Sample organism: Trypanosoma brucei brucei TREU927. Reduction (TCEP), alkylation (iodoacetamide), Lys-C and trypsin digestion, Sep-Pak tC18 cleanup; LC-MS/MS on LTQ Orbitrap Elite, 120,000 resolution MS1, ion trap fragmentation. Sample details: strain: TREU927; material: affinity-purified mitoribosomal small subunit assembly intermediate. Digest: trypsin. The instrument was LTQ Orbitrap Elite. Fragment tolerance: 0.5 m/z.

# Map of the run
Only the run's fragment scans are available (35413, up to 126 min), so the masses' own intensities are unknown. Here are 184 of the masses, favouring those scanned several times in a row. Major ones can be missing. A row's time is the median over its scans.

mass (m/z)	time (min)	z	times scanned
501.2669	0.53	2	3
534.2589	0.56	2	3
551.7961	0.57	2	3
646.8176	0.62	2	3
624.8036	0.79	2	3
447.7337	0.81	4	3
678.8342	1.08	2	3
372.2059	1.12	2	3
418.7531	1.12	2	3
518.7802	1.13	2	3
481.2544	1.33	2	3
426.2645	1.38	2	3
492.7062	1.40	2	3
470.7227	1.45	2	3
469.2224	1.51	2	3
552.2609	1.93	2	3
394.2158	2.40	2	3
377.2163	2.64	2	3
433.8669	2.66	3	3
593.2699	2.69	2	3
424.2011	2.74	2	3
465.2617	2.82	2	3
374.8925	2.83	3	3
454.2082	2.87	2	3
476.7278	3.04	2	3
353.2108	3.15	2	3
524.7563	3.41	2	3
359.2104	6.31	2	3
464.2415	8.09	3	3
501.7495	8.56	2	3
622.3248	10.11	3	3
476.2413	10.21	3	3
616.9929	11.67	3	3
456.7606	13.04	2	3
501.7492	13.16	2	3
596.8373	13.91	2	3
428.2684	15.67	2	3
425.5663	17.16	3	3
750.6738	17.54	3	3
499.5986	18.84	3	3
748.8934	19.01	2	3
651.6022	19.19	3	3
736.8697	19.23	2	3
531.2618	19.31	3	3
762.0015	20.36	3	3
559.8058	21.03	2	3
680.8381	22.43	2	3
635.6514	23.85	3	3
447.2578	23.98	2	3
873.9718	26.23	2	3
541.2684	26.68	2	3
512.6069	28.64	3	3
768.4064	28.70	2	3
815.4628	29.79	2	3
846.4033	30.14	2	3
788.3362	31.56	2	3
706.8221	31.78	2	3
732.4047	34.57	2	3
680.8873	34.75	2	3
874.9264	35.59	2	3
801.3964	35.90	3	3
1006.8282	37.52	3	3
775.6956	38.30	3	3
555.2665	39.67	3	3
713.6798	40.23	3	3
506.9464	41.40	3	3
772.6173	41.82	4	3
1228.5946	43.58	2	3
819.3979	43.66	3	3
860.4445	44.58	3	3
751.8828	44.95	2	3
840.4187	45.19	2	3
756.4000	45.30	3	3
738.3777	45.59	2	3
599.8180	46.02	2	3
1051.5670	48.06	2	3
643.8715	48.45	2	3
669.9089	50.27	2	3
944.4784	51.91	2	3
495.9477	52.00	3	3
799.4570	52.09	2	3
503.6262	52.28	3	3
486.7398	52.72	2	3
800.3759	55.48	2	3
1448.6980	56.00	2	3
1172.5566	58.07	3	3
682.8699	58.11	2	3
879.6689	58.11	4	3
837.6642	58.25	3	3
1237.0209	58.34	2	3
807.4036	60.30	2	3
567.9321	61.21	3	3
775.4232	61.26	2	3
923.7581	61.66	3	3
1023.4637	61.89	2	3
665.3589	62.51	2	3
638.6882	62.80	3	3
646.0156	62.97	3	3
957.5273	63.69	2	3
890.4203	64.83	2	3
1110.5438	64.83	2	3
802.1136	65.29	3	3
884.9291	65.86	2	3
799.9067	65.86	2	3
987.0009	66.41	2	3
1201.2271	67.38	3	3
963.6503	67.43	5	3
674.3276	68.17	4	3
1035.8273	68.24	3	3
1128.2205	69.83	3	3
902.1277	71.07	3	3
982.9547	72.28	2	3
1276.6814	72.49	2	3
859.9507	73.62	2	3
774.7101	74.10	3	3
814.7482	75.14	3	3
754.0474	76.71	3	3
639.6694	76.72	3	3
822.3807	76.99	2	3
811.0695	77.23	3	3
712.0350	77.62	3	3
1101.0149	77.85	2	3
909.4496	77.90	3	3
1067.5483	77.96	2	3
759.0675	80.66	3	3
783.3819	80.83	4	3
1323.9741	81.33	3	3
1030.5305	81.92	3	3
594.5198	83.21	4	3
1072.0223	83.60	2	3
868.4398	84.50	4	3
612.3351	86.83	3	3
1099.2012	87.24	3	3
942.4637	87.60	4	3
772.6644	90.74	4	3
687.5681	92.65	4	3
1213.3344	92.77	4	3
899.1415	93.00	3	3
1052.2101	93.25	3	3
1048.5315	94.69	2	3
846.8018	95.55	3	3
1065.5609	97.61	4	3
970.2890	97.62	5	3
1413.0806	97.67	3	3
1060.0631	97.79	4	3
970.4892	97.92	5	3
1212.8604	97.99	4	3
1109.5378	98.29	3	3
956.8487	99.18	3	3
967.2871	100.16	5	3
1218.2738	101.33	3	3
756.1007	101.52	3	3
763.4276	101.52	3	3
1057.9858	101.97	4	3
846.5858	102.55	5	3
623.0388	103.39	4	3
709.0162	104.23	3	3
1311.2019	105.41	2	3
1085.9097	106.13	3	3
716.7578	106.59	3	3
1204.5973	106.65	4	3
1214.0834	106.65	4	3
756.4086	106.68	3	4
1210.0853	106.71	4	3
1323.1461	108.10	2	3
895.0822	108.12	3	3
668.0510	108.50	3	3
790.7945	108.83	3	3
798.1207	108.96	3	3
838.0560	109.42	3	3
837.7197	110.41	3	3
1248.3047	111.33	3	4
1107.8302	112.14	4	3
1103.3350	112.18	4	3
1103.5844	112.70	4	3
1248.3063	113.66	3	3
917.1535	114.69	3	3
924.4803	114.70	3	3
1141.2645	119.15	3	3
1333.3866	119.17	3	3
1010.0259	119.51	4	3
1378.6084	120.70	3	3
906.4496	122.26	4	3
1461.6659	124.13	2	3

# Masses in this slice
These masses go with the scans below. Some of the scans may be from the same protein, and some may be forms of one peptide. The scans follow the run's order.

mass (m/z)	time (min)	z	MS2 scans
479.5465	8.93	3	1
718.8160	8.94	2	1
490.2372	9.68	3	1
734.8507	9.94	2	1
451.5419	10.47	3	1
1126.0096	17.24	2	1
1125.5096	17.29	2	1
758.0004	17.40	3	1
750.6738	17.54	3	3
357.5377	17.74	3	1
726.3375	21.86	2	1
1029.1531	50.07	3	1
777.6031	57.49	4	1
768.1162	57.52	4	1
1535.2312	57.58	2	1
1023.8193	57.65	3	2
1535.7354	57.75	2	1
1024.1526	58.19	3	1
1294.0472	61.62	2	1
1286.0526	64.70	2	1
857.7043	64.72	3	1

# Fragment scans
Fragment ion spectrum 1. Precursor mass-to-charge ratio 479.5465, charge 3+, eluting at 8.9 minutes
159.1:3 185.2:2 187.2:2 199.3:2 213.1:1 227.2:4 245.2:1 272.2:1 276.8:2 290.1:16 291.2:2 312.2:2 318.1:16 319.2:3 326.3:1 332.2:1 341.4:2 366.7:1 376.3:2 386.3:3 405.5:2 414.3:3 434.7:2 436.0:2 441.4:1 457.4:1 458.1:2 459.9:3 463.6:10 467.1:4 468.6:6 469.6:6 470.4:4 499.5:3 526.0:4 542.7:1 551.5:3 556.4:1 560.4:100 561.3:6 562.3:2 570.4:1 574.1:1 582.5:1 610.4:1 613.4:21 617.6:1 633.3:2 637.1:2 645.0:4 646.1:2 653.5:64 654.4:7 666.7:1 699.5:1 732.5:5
Peak assignments: [(414.3, "y6++"), (560.4, "y8++"), (653.5, "y9++"), (318.1, "b2"), (290.1, "a2"), (159.1, "imm(W)")]
Potential peptides:
* MWYEKEEEHR (prob. 99%)
Protein: Uncharacterized protein (Tb10.406.0510, Q389T7)

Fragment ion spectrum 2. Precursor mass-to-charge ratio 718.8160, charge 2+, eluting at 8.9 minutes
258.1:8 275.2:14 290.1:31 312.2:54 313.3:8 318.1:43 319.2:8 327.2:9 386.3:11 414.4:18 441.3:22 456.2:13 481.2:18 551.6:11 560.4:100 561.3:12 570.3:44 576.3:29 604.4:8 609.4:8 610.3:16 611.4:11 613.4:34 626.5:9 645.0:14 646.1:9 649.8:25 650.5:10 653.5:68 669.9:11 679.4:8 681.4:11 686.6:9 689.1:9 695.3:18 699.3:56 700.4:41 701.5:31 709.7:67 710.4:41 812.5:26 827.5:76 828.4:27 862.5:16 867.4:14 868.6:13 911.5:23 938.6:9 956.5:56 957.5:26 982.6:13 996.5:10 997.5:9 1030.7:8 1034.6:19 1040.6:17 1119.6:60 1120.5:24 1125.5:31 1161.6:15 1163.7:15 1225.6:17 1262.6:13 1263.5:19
Same neutral mass as scan 1, at another charge and at about the same time. The peaks in common include scan 1's b2, y6++, y8++ and y9++.
Peak assignments: [(312.2, "y2"), (441.3, "y3"), (570.3, "y4"), (699.3, "y5"), (827.5, "y6"), (414.4, "y6++"), (956.5, "y7"), (1119.6, "y8"), (560.4, "y8++"), (653.5, "y9++"), (318.1, "b2"), (481.2, "b3"), (610.3, "b4"), (867.4, "b6"), (996.5, "b7"), (1125.5, "b8"), (1262.6, "b9"), (681.4, "y5-H2O"), (290.1, "a2"), (709.7, "parent-H2O++"), (828.4, "y6 13C"), (957.5, "y7 13C"), (1120.5, "y8 13C")]
Potential peptides:
* MWYEKEEEHR (prob. 99%)
Protein: Uncharacterized protein (Tb10.406.0510, Q389T7)

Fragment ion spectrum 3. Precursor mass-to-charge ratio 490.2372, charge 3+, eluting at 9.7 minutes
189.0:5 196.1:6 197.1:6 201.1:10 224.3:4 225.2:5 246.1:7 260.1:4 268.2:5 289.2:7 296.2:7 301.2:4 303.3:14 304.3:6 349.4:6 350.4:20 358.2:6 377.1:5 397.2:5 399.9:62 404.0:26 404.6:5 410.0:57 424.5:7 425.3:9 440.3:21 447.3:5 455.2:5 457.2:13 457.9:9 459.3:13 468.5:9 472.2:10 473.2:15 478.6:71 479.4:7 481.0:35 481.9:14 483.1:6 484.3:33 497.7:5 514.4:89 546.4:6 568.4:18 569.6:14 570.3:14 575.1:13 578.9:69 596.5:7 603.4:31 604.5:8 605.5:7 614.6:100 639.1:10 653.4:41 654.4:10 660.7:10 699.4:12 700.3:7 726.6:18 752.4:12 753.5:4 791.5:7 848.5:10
Peak assignments: [(303.3, "y2"), (440.3, "y3"), (568.4, "y4"), (699.4, "y5"), (350.4, "y5++"), (399.9, "y6++"), (457.2, "y7++"), (514.4, "y8++"), (578.9, "y9++"), (614.6, "y10++"), (410.0, "y10+++"), (224.3, "b2-H2O"), (225.2, "b2-NH3"), (296.2, "b3-NH3"), (425.3, "b4-NH3"), (752.4, "b7-H2O"), (639.1, "b11-H2O++"), (484.3, "parent-H2O+++"), (700.3, "y5 13C"), (753.5, "b7-H2O 13C")]
Potential peptides:
* QLAENDVMQHQR (prob. 99%)
Protein: Uncharacterized protein (Tb10.406.0510, Q389T7)

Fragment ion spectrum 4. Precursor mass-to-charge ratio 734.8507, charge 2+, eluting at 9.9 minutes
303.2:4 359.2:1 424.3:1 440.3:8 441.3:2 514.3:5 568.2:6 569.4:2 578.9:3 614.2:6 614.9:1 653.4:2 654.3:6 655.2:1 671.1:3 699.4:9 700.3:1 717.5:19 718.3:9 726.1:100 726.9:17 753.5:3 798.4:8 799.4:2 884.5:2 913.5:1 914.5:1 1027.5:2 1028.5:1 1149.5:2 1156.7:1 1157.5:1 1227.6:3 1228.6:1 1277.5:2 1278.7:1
The same neutral mass as scan 3, at another charge and at about the same time. Recurring here: scan 3's y2, y3, y4, y5, y8++, y9++ and y10++.
Peak assignments: [(303.2, "y2"), (440.3, "y3"), (568.2, "y4"), (699.4, "y5"), (798.4, "y6"), (514.3, "y8++"), (578.9, "y9++"), (1227.6, "y10"), (614.2, "y10++"), (671.1, "y11++"), (424.3, "b4-H2O"), (653.4, "b6-H2O"), (654.3, "b6-NH3"), (753.5, "b7-NH3"), (1149.5, "b10-NH3"), (726.1, "parent-H2O++"), (441.3, "y3 13C"), (569.4, "y4 13C"), (655.2, "b6-NH3 13C"), (700.3, "y5 13C"), (799.4, "y6 13C"), (1228.6, "y10 13C")]
Potential peptides:
* QLAENDVMQHQR (prob. 99%)
Protein: Uncharacterized protein (Tb10.406.0510, Q389T7)

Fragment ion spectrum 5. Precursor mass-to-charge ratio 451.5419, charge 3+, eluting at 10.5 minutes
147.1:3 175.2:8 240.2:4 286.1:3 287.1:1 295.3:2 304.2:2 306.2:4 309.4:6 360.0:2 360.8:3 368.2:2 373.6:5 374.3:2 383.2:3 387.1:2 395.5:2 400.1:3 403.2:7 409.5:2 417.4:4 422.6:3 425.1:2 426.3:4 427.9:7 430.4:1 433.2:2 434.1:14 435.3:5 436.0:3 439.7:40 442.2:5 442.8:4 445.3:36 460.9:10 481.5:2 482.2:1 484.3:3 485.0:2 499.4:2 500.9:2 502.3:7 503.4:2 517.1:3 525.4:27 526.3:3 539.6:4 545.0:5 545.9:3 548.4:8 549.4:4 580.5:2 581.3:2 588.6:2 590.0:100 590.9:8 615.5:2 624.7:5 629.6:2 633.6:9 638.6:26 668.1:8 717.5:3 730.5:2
Peak assignments: [(306.2, "y2"), (360.8, "y5++"), (460.9, "y7++"), (525.4, "y8++"), (633.6, "y10++"), (304.2, "b3"), (590.0, "y9++ or b10++"), (445.3, "parent-H2O+++")]
Potential peptides:
* SSEESIREEMR (prob. 99%)
Protein: Uncharacterized protein (Tb10.406.0510, Q389T7)

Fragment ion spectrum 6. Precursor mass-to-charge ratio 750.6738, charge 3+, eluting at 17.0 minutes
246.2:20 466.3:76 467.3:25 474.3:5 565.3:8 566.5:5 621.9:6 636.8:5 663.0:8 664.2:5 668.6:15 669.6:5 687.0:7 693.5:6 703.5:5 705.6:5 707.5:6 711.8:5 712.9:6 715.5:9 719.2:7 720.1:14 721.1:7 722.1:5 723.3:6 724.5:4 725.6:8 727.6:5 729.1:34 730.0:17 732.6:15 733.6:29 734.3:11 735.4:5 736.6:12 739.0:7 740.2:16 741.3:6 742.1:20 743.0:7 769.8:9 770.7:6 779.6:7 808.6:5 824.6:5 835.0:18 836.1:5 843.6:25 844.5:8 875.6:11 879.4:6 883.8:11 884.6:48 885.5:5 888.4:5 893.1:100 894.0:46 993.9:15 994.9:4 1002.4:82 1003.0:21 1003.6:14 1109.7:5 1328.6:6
Peak assignments: [(466.3, "y4"), (565.3, "y5"), (693.5, "y7"), (808.6, "y8"), (824.6, "y16++"), (1002.4, "y19++"), (668.6, "y19+++"), (474.3, "b4"), (1328.6, "b12"), (779.6, "b14++"), (843.6, "b16++"), (893.1, "b17++"), (712.9, "b13-H2O++"), (467.3, "y4 13C")]
Potential peptides:
* SC(cam)PEETSEHAISNDGAVPPPR (prob. 99%)
Protein: Uncharacterized protein (Tb10.406.0510, Q389T7)

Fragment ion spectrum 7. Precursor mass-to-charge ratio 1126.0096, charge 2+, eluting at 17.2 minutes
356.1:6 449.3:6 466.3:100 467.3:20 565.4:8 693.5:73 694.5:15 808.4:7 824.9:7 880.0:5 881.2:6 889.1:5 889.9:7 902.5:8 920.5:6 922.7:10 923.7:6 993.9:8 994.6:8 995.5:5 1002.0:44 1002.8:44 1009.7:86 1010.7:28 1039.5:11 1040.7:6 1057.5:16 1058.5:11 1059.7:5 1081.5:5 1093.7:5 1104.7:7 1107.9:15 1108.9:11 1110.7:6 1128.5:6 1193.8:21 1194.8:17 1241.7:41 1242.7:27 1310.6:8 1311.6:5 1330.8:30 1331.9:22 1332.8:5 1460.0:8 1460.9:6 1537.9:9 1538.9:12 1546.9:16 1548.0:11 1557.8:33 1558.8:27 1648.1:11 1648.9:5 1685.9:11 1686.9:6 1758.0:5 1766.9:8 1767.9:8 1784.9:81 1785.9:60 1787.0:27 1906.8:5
Peak assignments: [(466.3, "y4"), (565.4, "y5"), (693.5, "y7"), (922.7, "y9"), (1009.7, "y10"), (1193.8, "y12"), (1330.8, "y13"), (1460.0, "y14"), (1546.9, "y15"), (1648.1, "y16"), (889.1, "y17++"), (1002.0, "y19++"), (920.5, "b8"), (1057.5, "b9"), (1128.5, "b10"), (1241.7, "b11"), (1557.8, "b14"), (1685.9, "b16"), (1784.9, "b17"), (449.3, "y4-NH3"), (1104.7, "y11-H2O"), (880.0, "y17-H2O++"), (902.5, "b8-H2O"), (1039.5, "b9-H2O"), (1310.6, "b12-H2O"), (1766.9, "b17-H2O"), (467.3, "y4 13C"), (694.5, "y7 13C"), (923.7, "y9 13C"), (1010.7, "y10 13C"), (1058.5, "b9 13C"), (1194.8, "y12 13C"), (1242.7, "b11 13C"), (1311.6, "b12-H2O 13C"), (1331.9, "y13 13C"), (1460.9, "y14 13C"), (1548.0, "y15 13C"), (1558.8, "b14 13C"), (1648.9, "y16 13C"), (1686.9, "b16 13C"), (1785.9, "b17 13C")]
Potential peptides:
* SC(cam)PEETSEHAISNDGAVPPPR at M+1 (prob. 99%)
Protein: Uncharacterized protein (Tb10.406.0510, Q389T7)

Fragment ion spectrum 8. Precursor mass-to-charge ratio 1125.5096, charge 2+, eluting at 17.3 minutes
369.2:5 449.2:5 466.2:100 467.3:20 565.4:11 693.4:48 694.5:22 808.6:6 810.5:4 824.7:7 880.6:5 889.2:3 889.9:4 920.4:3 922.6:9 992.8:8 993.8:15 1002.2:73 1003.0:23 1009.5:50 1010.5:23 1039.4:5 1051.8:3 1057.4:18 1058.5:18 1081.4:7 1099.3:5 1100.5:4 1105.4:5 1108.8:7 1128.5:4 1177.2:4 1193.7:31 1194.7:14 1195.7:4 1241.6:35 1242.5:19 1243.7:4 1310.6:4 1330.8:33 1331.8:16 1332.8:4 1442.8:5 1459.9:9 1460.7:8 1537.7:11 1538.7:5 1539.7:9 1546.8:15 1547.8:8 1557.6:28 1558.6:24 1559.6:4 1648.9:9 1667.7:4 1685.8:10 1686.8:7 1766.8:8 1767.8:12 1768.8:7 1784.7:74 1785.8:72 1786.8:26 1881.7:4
Same neutral mass as scan 6, at another charge and at about the same time. The peaks in common include that scan's y4, y5, y7, y8, y16++ and y19++.
Peak assignments: [(369.2, "y3"), (466.2, "y4"), (565.4, "y5"), (693.4, "y7"), (808.6, "y8"), (922.6, "y9"), (1009.5, "y10"), (1193.7, "y12"), (1330.8, "y13"), (1459.9, "y14"), (1546.8, "y15"), (824.7, "y16++"), (889.2, "y17++"), (1002.2, "y19++"), (920.4, "b8"), (1057.4, "b9"), (1128.5, "b10"), (1241.6, "b11"), (1557.6, "b14"), (1685.8, "b16"), (1784.7, "b17"), (1881.7, "b18"), (1039.4, "b9-H2O"), (1310.6, "b12-H2O"), (1539.7, "b14-H2O"), (1667.7, "b16-H2O"), (1766.8, "b17-H2O"), (1767.8, "b17-NH3"), (467.3, "y4 13C"), (694.5, "y7 13C"), (1010.5, "y10 13C"), (1194.7, "y12 13C"), (1242.5, "b11 13C"), (1331.8, "y13 13C"), (1460.7, "y14 13C"), (1547.8, "y15 13C"), (1558.6, "b14 13C"), (1686.8, "b16 13C"), (1768.8, "b17-NH3 13C"), (1785.8, "b17 13C")]
Potential peptides:
* SC(cam)PEETSEHAISNDGAVPPPR (prob. 99%)
Protein: Uncharacterized protein (Tb10.406.0510, Q389T7)

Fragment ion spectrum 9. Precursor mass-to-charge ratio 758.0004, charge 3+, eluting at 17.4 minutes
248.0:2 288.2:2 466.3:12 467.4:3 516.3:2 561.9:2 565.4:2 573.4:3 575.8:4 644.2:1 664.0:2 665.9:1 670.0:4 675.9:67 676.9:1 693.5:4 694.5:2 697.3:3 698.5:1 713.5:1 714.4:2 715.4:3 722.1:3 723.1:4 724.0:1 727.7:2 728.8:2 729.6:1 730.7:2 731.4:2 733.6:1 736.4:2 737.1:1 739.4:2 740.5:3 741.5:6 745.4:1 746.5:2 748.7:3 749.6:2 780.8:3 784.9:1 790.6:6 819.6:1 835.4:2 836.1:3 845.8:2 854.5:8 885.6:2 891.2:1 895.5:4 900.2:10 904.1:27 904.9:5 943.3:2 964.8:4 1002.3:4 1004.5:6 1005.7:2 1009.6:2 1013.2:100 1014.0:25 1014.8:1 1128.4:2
Against scan 8, this peptide measures about 21.97 Da heavier. Shared peaks include that scan's y4, y7 and y10. Moved by the same mass, divided by the ion's charge: scan 8's y16++ to 835.4, y17++ to 900.2, y19++ to 1013.2.
Peak assignments: [(466.3, "y4"), (693.5, "y7"), (1009.6, "y10"), (741.5, "y14++"), (835.4, "y16++"), (900.2, "y17++"), (964.8, "y18++"), (1013.2, "y19++"), (248.0, "b2"), (575.8, "b10++"), (854.5, "b16++"), (904.1, "b17++"), (675.9, "b12++ or y19+++"), (467.4, "y4 13C"), (694.5, "y7 13C")]
Potential peptides:
* SC(cam)PEETSEHAISNDGAVPPPR with a sodium ion in place of a proton (+21.982 Da); the site is not settled (prob. 90%)
Protein: Uncharacterized protein (Tb10.406.0510, Q389T7)

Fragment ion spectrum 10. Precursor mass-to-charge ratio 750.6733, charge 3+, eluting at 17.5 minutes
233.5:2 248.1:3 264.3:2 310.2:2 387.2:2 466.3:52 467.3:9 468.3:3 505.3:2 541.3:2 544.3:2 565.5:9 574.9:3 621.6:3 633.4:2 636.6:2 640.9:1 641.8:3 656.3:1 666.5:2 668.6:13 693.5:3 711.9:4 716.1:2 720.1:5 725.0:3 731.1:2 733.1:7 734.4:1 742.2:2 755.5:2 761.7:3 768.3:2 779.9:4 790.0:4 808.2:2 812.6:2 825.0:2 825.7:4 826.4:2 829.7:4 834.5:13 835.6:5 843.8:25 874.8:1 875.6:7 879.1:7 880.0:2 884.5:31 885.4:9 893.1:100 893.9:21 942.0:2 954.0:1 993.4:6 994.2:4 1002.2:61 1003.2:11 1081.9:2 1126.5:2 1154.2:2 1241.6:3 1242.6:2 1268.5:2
The same precursor as scan 6 and at about the same time. The peaks in common include that scan's b16++, b17++, y4, y5, y7, y19++ and y19+++.
Peak assignments: [(466.3, "y4"), (565.5, "y5"), (693.5, "y7"), (1002.2, "y19++"), (668.6, "y19+++"), (248.1, "b2"), (1241.6, "b11"), (621.6, "b11++"), (843.8, "b16++"), (893.1, "b17++"), (834.5, "b16-H2O++"), (467.3, "y4 13C"), (1242.6, "b11 13C")]
Potential peptides:
* SC(cam)PEETSEHAISNDGAVPPPR (prob. 90%)
Protein: Uncharacterized protein (Tb10.406.0510, Q389T7)

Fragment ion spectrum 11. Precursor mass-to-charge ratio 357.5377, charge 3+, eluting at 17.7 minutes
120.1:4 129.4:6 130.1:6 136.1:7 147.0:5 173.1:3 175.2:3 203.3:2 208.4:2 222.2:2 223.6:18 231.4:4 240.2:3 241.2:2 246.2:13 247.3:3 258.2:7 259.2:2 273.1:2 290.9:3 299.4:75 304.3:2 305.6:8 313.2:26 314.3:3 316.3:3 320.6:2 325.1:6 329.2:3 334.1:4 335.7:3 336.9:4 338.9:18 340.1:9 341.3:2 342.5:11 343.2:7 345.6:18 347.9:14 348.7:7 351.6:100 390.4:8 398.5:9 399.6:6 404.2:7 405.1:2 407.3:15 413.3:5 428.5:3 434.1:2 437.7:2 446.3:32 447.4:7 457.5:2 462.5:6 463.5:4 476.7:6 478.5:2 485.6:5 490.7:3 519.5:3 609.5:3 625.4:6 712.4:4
Peak assignments: [(246.2, "y2"), (446.3, "y4"), (223.6, "y4++"), (609.5, "y5"), (305.6, "y5++"), (407.3, "y7++"), (258.2, "b2"), (625.4, "b5"), (313.2, "b5++"), (712.4, "b6"), (413.3, "b7++"), (240.2, "b2-H2O"), (347.9, "b6-H2O++"), (351.6, "parent-H2O+++"), (120.1, "imm(F)"), (136.1, "imm(Y)"), (447.4, "y4 13C")]
Potential peptides:
* TRFGYSLVK (prob. 99%)
Protein: Uncharacterized protein (Tb10.406.0510, Q389T7)

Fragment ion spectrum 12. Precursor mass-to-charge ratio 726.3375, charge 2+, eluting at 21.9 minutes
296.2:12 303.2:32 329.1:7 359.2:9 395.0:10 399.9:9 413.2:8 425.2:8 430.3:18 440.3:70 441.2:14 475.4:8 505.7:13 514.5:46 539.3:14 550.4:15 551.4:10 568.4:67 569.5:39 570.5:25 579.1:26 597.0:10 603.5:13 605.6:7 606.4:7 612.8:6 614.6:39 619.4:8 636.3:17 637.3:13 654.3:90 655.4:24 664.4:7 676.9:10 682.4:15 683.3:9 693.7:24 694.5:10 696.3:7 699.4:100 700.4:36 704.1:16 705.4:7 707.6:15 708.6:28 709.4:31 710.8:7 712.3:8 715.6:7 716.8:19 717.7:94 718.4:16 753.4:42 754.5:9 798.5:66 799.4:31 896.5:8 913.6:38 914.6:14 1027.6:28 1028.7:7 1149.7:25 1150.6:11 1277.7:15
Relative to scan 4, this peptide measures about 17.03 Da lighter. Shared peaks include scan 4's y2, y3, y4, y5, y6, y8++, y9++ and y10++.
Peak assignments: [(303.2, "y2"), (440.3, "y3"), (568.4, "y4"), (699.4, "y5"), (798.5, "y6"), (399.9, "y6++"), (913.6, "y7"), (1027.6, "y8"), (514.5, "y8++"), (579.1, "y9++"), (614.6, "y10++"), (296.2, "b3"), (425.2, "b4"), (539.3, "b5"), (654.3, "b6"), (753.4, "b7"), (1149.7, "b10"), (1277.7, "b11"), (550.4, "y4-H2O"), (682.4, "y5-NH3"), (896.5, "y7-NH3"), (636.3, "b6-H2O"), (717.7, "parent-H2O++"), (441.2, "y3 13C"), (655.4, "b6 13C"), (700.4, "y5 13C"), (754.5, "b7 13C"), (799.4, "y6 13C"), (914.6, "y7 13C"), (1028.7, "y8 13C"), (1150.6, "b10 13C")]
Potential peptides:
* (pyro)-QLAENDVMQHQR (prob. 99%)
Protein: Uncharacterized protein (Tb10.406.0510, Q389T7)

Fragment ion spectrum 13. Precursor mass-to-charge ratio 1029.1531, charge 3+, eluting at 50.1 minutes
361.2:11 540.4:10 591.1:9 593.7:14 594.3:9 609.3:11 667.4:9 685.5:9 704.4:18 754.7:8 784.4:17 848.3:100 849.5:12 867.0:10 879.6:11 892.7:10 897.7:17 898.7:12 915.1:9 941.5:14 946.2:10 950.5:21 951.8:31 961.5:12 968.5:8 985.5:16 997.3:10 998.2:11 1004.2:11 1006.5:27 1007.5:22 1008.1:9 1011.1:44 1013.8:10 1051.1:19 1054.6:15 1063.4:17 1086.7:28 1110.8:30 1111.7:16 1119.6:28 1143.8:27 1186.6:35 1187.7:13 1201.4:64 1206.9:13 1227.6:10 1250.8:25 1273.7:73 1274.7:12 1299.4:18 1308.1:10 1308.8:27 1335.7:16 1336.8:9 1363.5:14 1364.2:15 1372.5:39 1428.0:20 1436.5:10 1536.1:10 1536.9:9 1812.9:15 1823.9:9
Peak assignments: [(361.2, "y2"), (848.3, "y6"), (961.5, "y7"), (1186.6, "y9"), (1273.7, "y10"), (879.6, "y14++"), (915.1, "y15++"), (1051.1, "y18++"), (1086.7, "y19++"), (1143.8, "y20++"), (1201.4, "y21++"), (1250.8, "y22++"), (1308.1, "y23++"), (1372.5, "y24++"), (1436.5, "y25++"), (685.5, "b6"), (985.5, "b9"), (1812.9, "b17"), (950.5, "b18++"), (1063.4, "b20++"), (1119.6, "b21++"), (667.4, "b6-H2O"), (968.5, "b9-NH3"), (941.5, "b18-H2O++"), (1110.8, "b21-H2O++"), (1363.5, "b25++ or y24-H2O++"), (1187.7, "y9 13C"), (1274.7, "y10 13C")]
Potential peptides:
* LTQQDVDNASGQAHSFISPQLPQM(ox)DWR (prob. 99%)
Protein: Uncharacterized protein (Tb10.406.0510, Q389T7)

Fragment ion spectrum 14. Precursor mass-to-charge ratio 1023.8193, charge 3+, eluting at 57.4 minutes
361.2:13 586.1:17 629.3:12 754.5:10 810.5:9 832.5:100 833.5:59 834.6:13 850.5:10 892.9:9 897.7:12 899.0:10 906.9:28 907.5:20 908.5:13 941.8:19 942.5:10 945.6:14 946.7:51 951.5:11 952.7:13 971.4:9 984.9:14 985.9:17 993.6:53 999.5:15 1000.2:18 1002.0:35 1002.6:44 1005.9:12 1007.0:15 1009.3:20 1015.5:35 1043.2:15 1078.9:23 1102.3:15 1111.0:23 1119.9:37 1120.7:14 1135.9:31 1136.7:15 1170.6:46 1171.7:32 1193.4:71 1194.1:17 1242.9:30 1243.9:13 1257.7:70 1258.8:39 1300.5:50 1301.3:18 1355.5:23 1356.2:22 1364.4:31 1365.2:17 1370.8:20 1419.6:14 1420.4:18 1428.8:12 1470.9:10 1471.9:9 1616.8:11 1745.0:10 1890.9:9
Against scan 13, the neutral mass is about 16.00 Da lighter. Recurring here: scan 13's b21++ and y2. Shifted by that mass, divided by the ion's charge: scan 13's y6 to 832.5, y7 to 945.6, y9 to 1170.6, y18++ to 1043.2, y19++ to 1078.9.
Peak assignments: [(361.2, "y2"), (832.5, "y6"), (945.6, "y7"), (1170.6, "y9"), (586.1, "y9++"), (1370.8, "y11"), (971.4, "y16++"), (1043.2, "y18++"), (1078.9, "y19++"), (1135.9, "y20++"), (1193.4, "y21++"), (1242.9, "y22++"), (1300.5, "y23++"), (1364.4, "y24++"), (952.7, "y25+++"), (850.5, "b16++"), (1119.9, "b21++"), (629.3, "y10++ or b12++"), (906.9, "b17++ or y15++"), (1257.7, "y10 or b12"), (1355.5, "b25++ or y24-H2O++"), (833.5, "y6 13C"), (1171.7, "y9 13C")]
Potential peptides:
* LTQQDVDNASGQAHSFISPQLPQMDWR (prob. 99%)
Protein: Uncharacterized protein (Tb10.406.0510, Q389T7)

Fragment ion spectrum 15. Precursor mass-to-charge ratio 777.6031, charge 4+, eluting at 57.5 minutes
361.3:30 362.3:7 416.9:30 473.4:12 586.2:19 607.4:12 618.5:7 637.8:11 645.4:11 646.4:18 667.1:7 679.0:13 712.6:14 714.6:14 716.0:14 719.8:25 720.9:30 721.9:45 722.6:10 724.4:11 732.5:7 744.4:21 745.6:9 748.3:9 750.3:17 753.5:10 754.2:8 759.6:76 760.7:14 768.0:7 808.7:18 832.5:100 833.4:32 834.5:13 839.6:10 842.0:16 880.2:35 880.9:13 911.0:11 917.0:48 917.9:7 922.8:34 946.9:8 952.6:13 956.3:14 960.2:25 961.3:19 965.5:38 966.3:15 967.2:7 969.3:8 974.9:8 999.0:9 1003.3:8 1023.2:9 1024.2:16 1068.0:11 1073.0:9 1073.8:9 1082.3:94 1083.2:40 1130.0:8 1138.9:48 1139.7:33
Against scan 14, the neutral mass is about 37.95 Da heavier. The peaks in common include that scan's y2 and y6. Shifted by that mass, divided by the ion's charge: that scan's b21++ to 1138.9, y25+++ to 965.5.
Peak assignments: [(361.3, "y2"), (607.4, "y4"), (832.5, "y6"), (416.9, "y6++"), (473.4, "y7++"), (759.6, "y12++"), (808.7, "y21+++"), (880.2, "y23+++"), (922.8, "y24+++"), (965.5, "y25+++"), (586.2, "b5"), (952.6, "b8"), (969.3, "b18++"), (1082.3, "b20++"), (1138.9, "b21++"), (362.3, "y2 13C"), (833.4, "y6 13C")]
Potential peptides:
* LTQQDVDNASGQAHSFISPQLPQMDWR + a calcium ion in place of two protons (+37.947 Da) (site open) (prob. 90%)
Protein: Uncharacterized protein (Tb10.406.0510, Q389T7)

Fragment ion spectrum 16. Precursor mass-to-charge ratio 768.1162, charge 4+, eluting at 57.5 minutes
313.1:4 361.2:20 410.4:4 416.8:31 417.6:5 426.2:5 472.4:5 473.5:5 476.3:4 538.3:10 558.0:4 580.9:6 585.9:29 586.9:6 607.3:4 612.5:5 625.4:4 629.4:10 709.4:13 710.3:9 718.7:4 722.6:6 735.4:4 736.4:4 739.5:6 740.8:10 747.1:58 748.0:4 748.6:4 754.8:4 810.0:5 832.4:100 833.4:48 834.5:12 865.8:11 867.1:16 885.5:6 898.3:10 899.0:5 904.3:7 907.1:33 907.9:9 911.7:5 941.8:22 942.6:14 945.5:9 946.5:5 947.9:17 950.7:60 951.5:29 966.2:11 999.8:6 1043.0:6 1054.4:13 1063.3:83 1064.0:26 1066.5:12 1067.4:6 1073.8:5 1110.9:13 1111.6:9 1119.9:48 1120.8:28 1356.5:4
Same neutral mass as scan 14, in a different charge state and at about the same time. The peaks in common include that scan's b21++, y2, y6, y7, y9++ and y18++.
Peak assignments: [(361.2, "y2"), (476.3, "y3"), (607.3, "y4"), (735.4, "y5"), (832.4, "y6"), (416.8, "y6++"), (945.5, "y7"), (585.9, "y9++"), (999.8, "y17++"), (1043.0, "y18++"), (867.1, "y23+++"), (950.7, "b18++"), (1063.3, "b20++"), (1119.9, "b21++"), (629.4, "y10++ or b12++"), (907.1, "y15++ or b17++"), (1110.9, "b21-H2O++ or b21-NH3++"), (833.4, "y6 13C"), (946.5, "y7 13C")]
Potential peptides:
* LTQQDVDNASGQAHSFISPQLPQMDWR (prob. 99%)
Protein: Uncharacterized protein (Tb10.406.0510, Q389T7)

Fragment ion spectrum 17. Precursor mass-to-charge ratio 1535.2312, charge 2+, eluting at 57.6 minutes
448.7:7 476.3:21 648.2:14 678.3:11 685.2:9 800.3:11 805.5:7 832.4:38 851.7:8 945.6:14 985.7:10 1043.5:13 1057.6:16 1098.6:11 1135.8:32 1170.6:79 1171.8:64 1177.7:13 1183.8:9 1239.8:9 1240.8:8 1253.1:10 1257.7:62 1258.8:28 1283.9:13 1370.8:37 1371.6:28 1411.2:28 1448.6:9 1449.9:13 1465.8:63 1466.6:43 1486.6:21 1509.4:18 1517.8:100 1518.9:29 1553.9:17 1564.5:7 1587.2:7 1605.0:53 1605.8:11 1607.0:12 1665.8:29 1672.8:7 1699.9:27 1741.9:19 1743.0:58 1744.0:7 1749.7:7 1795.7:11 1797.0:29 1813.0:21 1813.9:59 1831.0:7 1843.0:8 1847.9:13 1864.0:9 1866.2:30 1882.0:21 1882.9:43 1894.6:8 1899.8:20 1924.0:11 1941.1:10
Same neutral mass as scan 14, in a different charge state and at about the same time. Shared peaks include that scan's y6, y7, y9, y11 and y20++.
Peak assignments: [(476.3, "y3"), (832.4, "y6"), (945.6, "y7"), (1170.6, "y9"), (1370.8, "y11"), (1517.8, "y12"), (1605.0, "y13"), (1741.9, "y14"), (1941.1, "y16"), (1135.8, "y20++"), (800.3, "b7"), (985.7, "b9"), (1465.8, "b14"), (1699.9, "b16"), (1924.0, "y16-NH3"), (1882.0, "b18-H2O"), (1882.9, "b18-NH3"), (1257.7, "y10 or b12"), (1813.0, "y15 or b17"), (1171.8, "y9 13C"), (1371.6, "y11 13C"), (1466.6, "b14 13C"), (1518.9, "y12 13C"), (1605.8, "y13 13C")]
Potential peptides:
* LTQQDVDNASGQAHSFISPQLPQMDWR (prob. 99%)
Protein: Uncharacterized protein (Tb10.406.0510, Q389T7)

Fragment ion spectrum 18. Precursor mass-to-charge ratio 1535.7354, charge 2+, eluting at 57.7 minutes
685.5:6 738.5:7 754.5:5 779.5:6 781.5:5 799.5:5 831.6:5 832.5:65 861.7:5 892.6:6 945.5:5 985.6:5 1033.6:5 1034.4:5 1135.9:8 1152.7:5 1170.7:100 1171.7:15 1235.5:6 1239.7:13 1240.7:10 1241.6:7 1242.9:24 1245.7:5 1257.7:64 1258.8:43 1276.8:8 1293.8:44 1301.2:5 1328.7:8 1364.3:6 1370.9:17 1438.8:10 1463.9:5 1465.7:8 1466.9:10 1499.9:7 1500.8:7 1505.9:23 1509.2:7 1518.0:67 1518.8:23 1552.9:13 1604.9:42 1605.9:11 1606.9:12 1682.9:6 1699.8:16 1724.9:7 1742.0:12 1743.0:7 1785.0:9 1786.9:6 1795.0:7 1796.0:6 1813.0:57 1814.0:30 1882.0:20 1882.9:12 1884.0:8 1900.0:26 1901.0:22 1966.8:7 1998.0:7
Peak assignments: [(832.5, "y6"), (945.5, "y7"), (1170.7, "y9"), (1370.9, "y11"), (1518.0, "y12"), (1604.9, "y13"), (1742.0, "y14"), (1813.0, "y15"), (1998.0, "y17"), (1135.9, "y20++"), (1242.9, "y22++"), (1364.3, "y24++"), (685.5, "b6"), (985.6, "b9"), (1328.7, "b13"), (1465.7, "b14"), (1552.9, "b15"), (1699.8, "b16"), (1900.0, "b18"), (1152.7, "y9-H2O"), (1499.9, "y12-H2O"), (1724.9, "y14-NH3"), (1682.9, "b16-NH3"), (1882.0, "b18-H2O"), (1785.0, "a17"), (1239.7, "b12-H2O or y10-H2O"), (1257.7, "y10 or b12"), (1171.7, "y9 13C"), (1518.8, "y12 13C"), (1605.9, "y13 13C"), (1743.0, "y14 13C"), (1814.0, "y15 13C"), (1882.9, "b18-H2O 13C"), (1901.0, "b18 13C")]
Potential peptides:
* LTQQDVDNASGQAHSFISPQLPQMDWR at M+1 (prob. 98%)
Protein: Uncharacterized protein (Tb10.406.0510, Q389T7)

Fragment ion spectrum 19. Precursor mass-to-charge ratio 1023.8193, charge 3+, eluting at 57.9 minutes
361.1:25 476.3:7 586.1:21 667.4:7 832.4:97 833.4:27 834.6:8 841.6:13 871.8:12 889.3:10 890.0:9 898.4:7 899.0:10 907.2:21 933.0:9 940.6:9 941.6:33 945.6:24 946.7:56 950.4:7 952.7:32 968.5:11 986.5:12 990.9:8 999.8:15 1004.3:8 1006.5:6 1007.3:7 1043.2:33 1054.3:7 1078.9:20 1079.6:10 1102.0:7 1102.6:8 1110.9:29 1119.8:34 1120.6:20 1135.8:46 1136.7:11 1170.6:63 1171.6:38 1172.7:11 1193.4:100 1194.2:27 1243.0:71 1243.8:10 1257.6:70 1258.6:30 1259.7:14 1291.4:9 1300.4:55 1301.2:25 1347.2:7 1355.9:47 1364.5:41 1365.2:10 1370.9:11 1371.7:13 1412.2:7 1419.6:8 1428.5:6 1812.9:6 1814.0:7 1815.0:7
The same precursor as scan 14. Shared peaks include that scan's y18++, y19++, y20++, y21++, y22++, y23++, y24++ and y25+++.
Peak assignments: [(361.1, "y2"), (476.3, "y3"), (832.4, "y6"), (945.6, "y7"), (1170.6, "y9"), (1370.9, "y11"), (871.8, "y14++"), (999.8, "y17++"), (1043.2, "y18++"), (1078.9, "y19++"), (1135.8, "y20++"), (1193.4, "y21++"), (1243.0, "y22++"), (1300.4, "y23++"), (1364.5, "y24++"), (1428.5, "y25++"), (952.7, "y25+++"), (986.5, "y26+++"), (950.4, "b18++"), (1119.8, "b21++"), (1291.4, "y23-H2O++"), (667.4, "b6-H2O"), (968.5, "b9-NH3"), (841.6, "b16-H2O++"), (941.6, "b18-H2O++"), (586.1, "y9++ or b5"), (907.2, "y15++ or b17++"), (1110.9, "b21-H2O++ or b21-NH3++"), (1257.6, "y10 or b12"), (1419.6, "y25-NH3++ or y25-H2O++"), (833.4, "y6 13C"), (1171.6, "y9 13C")]
Potential peptides:
* LTQQDVDNASGQAHSFISPQLPQMDWR (prob. 99%)
Protein: Uncharacterized protein (Tb10.406.0510, Q389T7)

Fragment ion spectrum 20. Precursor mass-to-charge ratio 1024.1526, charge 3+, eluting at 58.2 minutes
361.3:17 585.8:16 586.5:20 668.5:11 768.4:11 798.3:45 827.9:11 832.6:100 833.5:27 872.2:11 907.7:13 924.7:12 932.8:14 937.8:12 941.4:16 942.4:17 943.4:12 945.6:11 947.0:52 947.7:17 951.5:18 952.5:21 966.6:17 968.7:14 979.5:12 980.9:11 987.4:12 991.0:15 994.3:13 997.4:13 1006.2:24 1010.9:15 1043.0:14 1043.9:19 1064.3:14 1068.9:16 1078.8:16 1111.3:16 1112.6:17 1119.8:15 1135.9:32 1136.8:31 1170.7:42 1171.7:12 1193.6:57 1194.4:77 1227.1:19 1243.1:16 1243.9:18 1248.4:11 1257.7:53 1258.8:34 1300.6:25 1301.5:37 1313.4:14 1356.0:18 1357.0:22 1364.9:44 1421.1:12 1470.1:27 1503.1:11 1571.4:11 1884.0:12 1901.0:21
Compared with scan 17, this peptide measures about 0.99 Da heavier. The peaks in common include scan 17's y6, y7, y9 and y20++.
Peak assignments: [(361.3, "y2"), (832.6, "y6"), (945.6, "y7"), (1170.7, "y9"), (1257.7, "y10"), (1043.0, "y18++"), (1078.8, "y19++"), (1135.9, "y20++"), (1193.6, "y21++"), (1243.1, "y22++"), (1300.6, "y23++"), (1364.9, "y24++"), (586.5, "b5"), (907.7, "b17++"), (1901.0, "b18"), (668.5, "b6-NH3"), (968.7, "b9-H2O"), (1112.6, "b11-H2O"), (1884.0, "b18-NH3"), (1111.3, "b21-H2O++"), (1356.0, "b25++ or y24-H2O++"), (833.5, "y6 13C"), (1171.7, "y9 13C"), (1258.8, "y10 13C")]
Potential peptides:
* LTQQDVDN(deam)ASGQAHSFISPQLPQMDWR (prob. 85%)
* LTQQDVDNASGQ(deam)AHSFISPQLPQMDWR (prob. 5%)
The fragments leave the site open.
Protein: Uncharacterized protein (Tb10.406.0510, Q389T7)

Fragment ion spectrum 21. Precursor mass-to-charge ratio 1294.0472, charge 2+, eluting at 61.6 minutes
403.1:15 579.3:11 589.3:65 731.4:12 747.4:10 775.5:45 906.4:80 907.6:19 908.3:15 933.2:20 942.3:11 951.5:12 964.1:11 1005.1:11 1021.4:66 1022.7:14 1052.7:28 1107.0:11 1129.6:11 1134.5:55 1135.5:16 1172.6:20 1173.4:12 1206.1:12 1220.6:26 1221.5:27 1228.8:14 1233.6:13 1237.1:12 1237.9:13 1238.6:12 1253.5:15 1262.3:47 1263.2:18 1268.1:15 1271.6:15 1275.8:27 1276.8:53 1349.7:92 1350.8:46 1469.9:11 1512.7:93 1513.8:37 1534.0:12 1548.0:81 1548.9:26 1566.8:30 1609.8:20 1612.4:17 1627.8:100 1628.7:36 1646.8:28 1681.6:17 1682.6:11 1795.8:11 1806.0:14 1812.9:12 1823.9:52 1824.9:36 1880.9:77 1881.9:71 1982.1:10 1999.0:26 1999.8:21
Peak assignments: [(403.1, "y3"), (589.3, "y5"), (775.5, "y6"), (906.4, "y7"), (1021.4, "y8"), (1134.5, "y9"), (1349.7, "y11"), (1512.7, "y12"), (1627.8, "y13"), (1823.9, "y15"), (1880.9, "y16"), (1005.1, "y17++"), (1237.1, "y21++"), (579.3, "b5"), (1238.6, "b11"), (1566.8, "b14"), (1812.9, "b16"), (1609.8, "y13-H2O"), (747.4, "b7-NH3"), (942.3, "b9-H2O"), (1220.6, "b11-H2O"), (1221.5, "b11-NH3"), (1795.8, "b16-NH3"), (907.6, "y7 13C"), (1135.5, "y9 13C"), (1350.8, "y11 13C"), (1513.8, "y12 13C"), (1628.7, "y13 13C"), (1824.9, "y15 13C"), (1881.9, "y16 13C")]
Potential peptides:
* NSEM(ox)TQGPVDYSQLDMWGEMPR (prob. 99%)
Protein: Uncharacterized protein (Tb10.406.0510, Q389T7)

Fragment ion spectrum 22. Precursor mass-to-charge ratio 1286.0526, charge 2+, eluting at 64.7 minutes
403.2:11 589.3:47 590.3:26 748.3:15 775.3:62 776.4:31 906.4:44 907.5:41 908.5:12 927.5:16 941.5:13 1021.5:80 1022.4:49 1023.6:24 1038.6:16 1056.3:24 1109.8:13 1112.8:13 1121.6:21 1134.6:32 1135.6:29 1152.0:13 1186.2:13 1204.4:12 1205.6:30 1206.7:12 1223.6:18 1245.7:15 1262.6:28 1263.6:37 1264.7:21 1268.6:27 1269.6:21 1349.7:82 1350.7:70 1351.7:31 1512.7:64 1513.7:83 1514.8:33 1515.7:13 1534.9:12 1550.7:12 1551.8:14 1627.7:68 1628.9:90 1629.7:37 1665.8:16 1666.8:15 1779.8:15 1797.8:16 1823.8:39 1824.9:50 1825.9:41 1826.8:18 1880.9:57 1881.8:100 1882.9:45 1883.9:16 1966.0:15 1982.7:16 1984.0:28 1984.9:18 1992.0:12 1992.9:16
Compared with scan 21, the neutral mass is about 15.99 Da lighter. The peaks in common include scan 21's y7, y8, y9, y11, y12, y13, y15 and y16. Shifted by that mass: that scan's b14 to 1550.7.
Peak assignments: [(403.2, "y3"), (589.3, "y5"), (775.3, "y6"), (906.4, "y7"), (1021.5, "y8"), (1134.6, "y9"), (1262.6, "y10"), (1349.7, "y11"), (1512.7, "y12"), (1627.7, "y13"), (1823.8, "y15"), (1880.9, "y16"), (748.3, "b7"), (1550.7, "b14"), (1665.8, "b15"), (1245.7, "y10-NH3"), (1992.0, "y17-NH3"), (927.5, "b9-NH3"), (1779.8, "b16-NH3"), (776.4, "y6 13C"), (1022.4, "y8 13C"), (1135.6, "y9 13C"), (1350.7, "y11 13C"), (1666.8, "b15 13C"), (1824.9, "y15 13C"), (1992.9, "y17-NH3 13C")]
Potential peptides:
* NSEMTQGPVDYSQLDMWGEMPR (prob. 99%)
Protein: Uncharacterized protein (Tb10.406.0510, Q389T7)

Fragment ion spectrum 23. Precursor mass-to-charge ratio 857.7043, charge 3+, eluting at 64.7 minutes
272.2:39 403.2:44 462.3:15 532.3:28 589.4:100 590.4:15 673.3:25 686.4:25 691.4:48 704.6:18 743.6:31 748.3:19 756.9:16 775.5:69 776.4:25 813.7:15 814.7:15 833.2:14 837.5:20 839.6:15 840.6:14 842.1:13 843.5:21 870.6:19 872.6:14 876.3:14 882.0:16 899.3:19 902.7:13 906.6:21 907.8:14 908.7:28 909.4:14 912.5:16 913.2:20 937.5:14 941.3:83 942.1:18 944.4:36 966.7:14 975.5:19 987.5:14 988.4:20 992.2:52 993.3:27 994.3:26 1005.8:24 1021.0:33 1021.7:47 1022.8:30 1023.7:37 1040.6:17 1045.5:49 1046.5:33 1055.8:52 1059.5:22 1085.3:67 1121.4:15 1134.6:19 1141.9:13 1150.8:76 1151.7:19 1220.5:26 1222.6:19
Same neutral mass as scan 22, in a different charge state and at about the same time. The peaks in common include scan 22's b7, y3, y5, y6, y7, y8 and y9.
Peak assignments: [(272.2, "y2"), (403.2, "y3"), (532.3, "y4"), (589.4, "y5"), (775.5, "y6"), (906.6, "y7"), (1021.7, "y8"), (1134.6, "y9"), (756.9, "y12++"), (912.5, "y15++"), (941.3, "y16++"), (1055.8, "y18++"), (1121.4, "y19++"), (462.3, "b4"), (691.4, "b6"), (748.3, "b7"), (944.4, "b9"), (1059.5, "b10"), (1222.6, "b11"), (899.3, "b16++"), (992.2, "b17++"), (1085.3, "b19++"), (1150.8, "b20++"), (673.3, "b6-H2O"), (590.4, "y5 13C"), (776.4, "y6 13C"), (1022.8, "y8 13C")]
Potential peptides:
* NSEMTQGPVDYSQLDMWGEMPR (prob. 99%)
Protein: Uncharacterized protein (Tb10.406.0510, Q389T7)

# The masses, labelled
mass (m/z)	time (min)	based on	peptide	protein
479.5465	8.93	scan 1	MWYEKEEEHR	Uncharacterized protein (Q389T7)
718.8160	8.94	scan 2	MWYEKEEEHR	Uncharacterized protein (Q389T7)
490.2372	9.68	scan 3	QLAENDVMQHQR	Uncharacterized protein (Q389T7)
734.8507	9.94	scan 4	QLAENDVMQHQR	Uncharacterized protein (Q389T7)
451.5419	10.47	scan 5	SSEESIREEMR	Uncharacterized protein (Q389T7)
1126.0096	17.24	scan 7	SC(cam)PEETSEHAISNDGAVPPPR at M+1	Uncharacterized protein (Q389T7)
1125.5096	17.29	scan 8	SC(cam)PEETSEHAISNDGAVPPPR	Uncharacterized protein (Q389T7)
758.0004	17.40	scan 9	SC(cam)PEETSEHAISNDGAVPPPR plus a sodium ion in place of a proton (+21.982 Da), site not determined	Uncharacterized protein (Q389T7)
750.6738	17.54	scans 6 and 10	SC(cam)PEETSEHAISNDGAVPPPR	Uncharacterized protein (Q389T7)
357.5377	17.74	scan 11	TRFGYSLVK	Uncharacterized protein (Q389T7)
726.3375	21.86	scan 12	(pyro)-QLAENDVMQHQR	Uncharacterized protein (Q389T7)
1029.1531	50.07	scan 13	LTQQDVDNASGQAHSFISPQLPQM(ox)DWR	Uncharacterized protein (Q389T7)
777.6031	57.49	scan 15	LTQQDVDNASGQAHSFISPQLPQMDWR, carrying a calcium ion in place of two protons (+37.947 Da) at an undetermined site	Uncharacterized protein (Q389T7)
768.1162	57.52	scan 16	LTQQDVDNASGQAHSFISPQLPQMDWR	Uncharacterized protein (Q389T7)
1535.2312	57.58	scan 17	LTQQDVDNASGQAHSFISPQLPQMDWR	Uncharacterized protein (Q389T7)
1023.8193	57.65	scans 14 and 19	LTQQDVDNASGQAHSFISPQLPQMDWR	Uncharacterized protein (Q389T7)
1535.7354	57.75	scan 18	LTQQDVDNASGQAHSFISPQLPQMDWR at M+1	Uncharacterized protein (Q389T7)
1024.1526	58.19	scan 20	LTQQDVDN(deam)ASGQAHSFISPQLPQMDWR (site uncertain)	Uncharacterized protein (Q389T7)
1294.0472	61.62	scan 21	NSEM(ox)TQGPVDYSQLDMWGEMPR	Uncharacterized protein (Q389T7)
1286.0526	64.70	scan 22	NSEMTQGPVDYSQLDMWGEMPR	Uncharacterized protein (Q389T7)
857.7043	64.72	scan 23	NSEMTQGPVDYSQLDMWGEMPR	Uncharacterized protein (Q389T7)

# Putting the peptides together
- Scans 1, 2, 3, 4, 5, 6, 7, 8, 9, 10, 11, 12, 13, 14, 15, 16, 17, 18, 19, 20, 21, 22 and 23: 7 peptides of Uncharacterized protein (Tb10.406.0510, Q389T7). These scans cover residues 54-80, 86-108, 114-123, 128-148 and 157-187 of its 326 residues.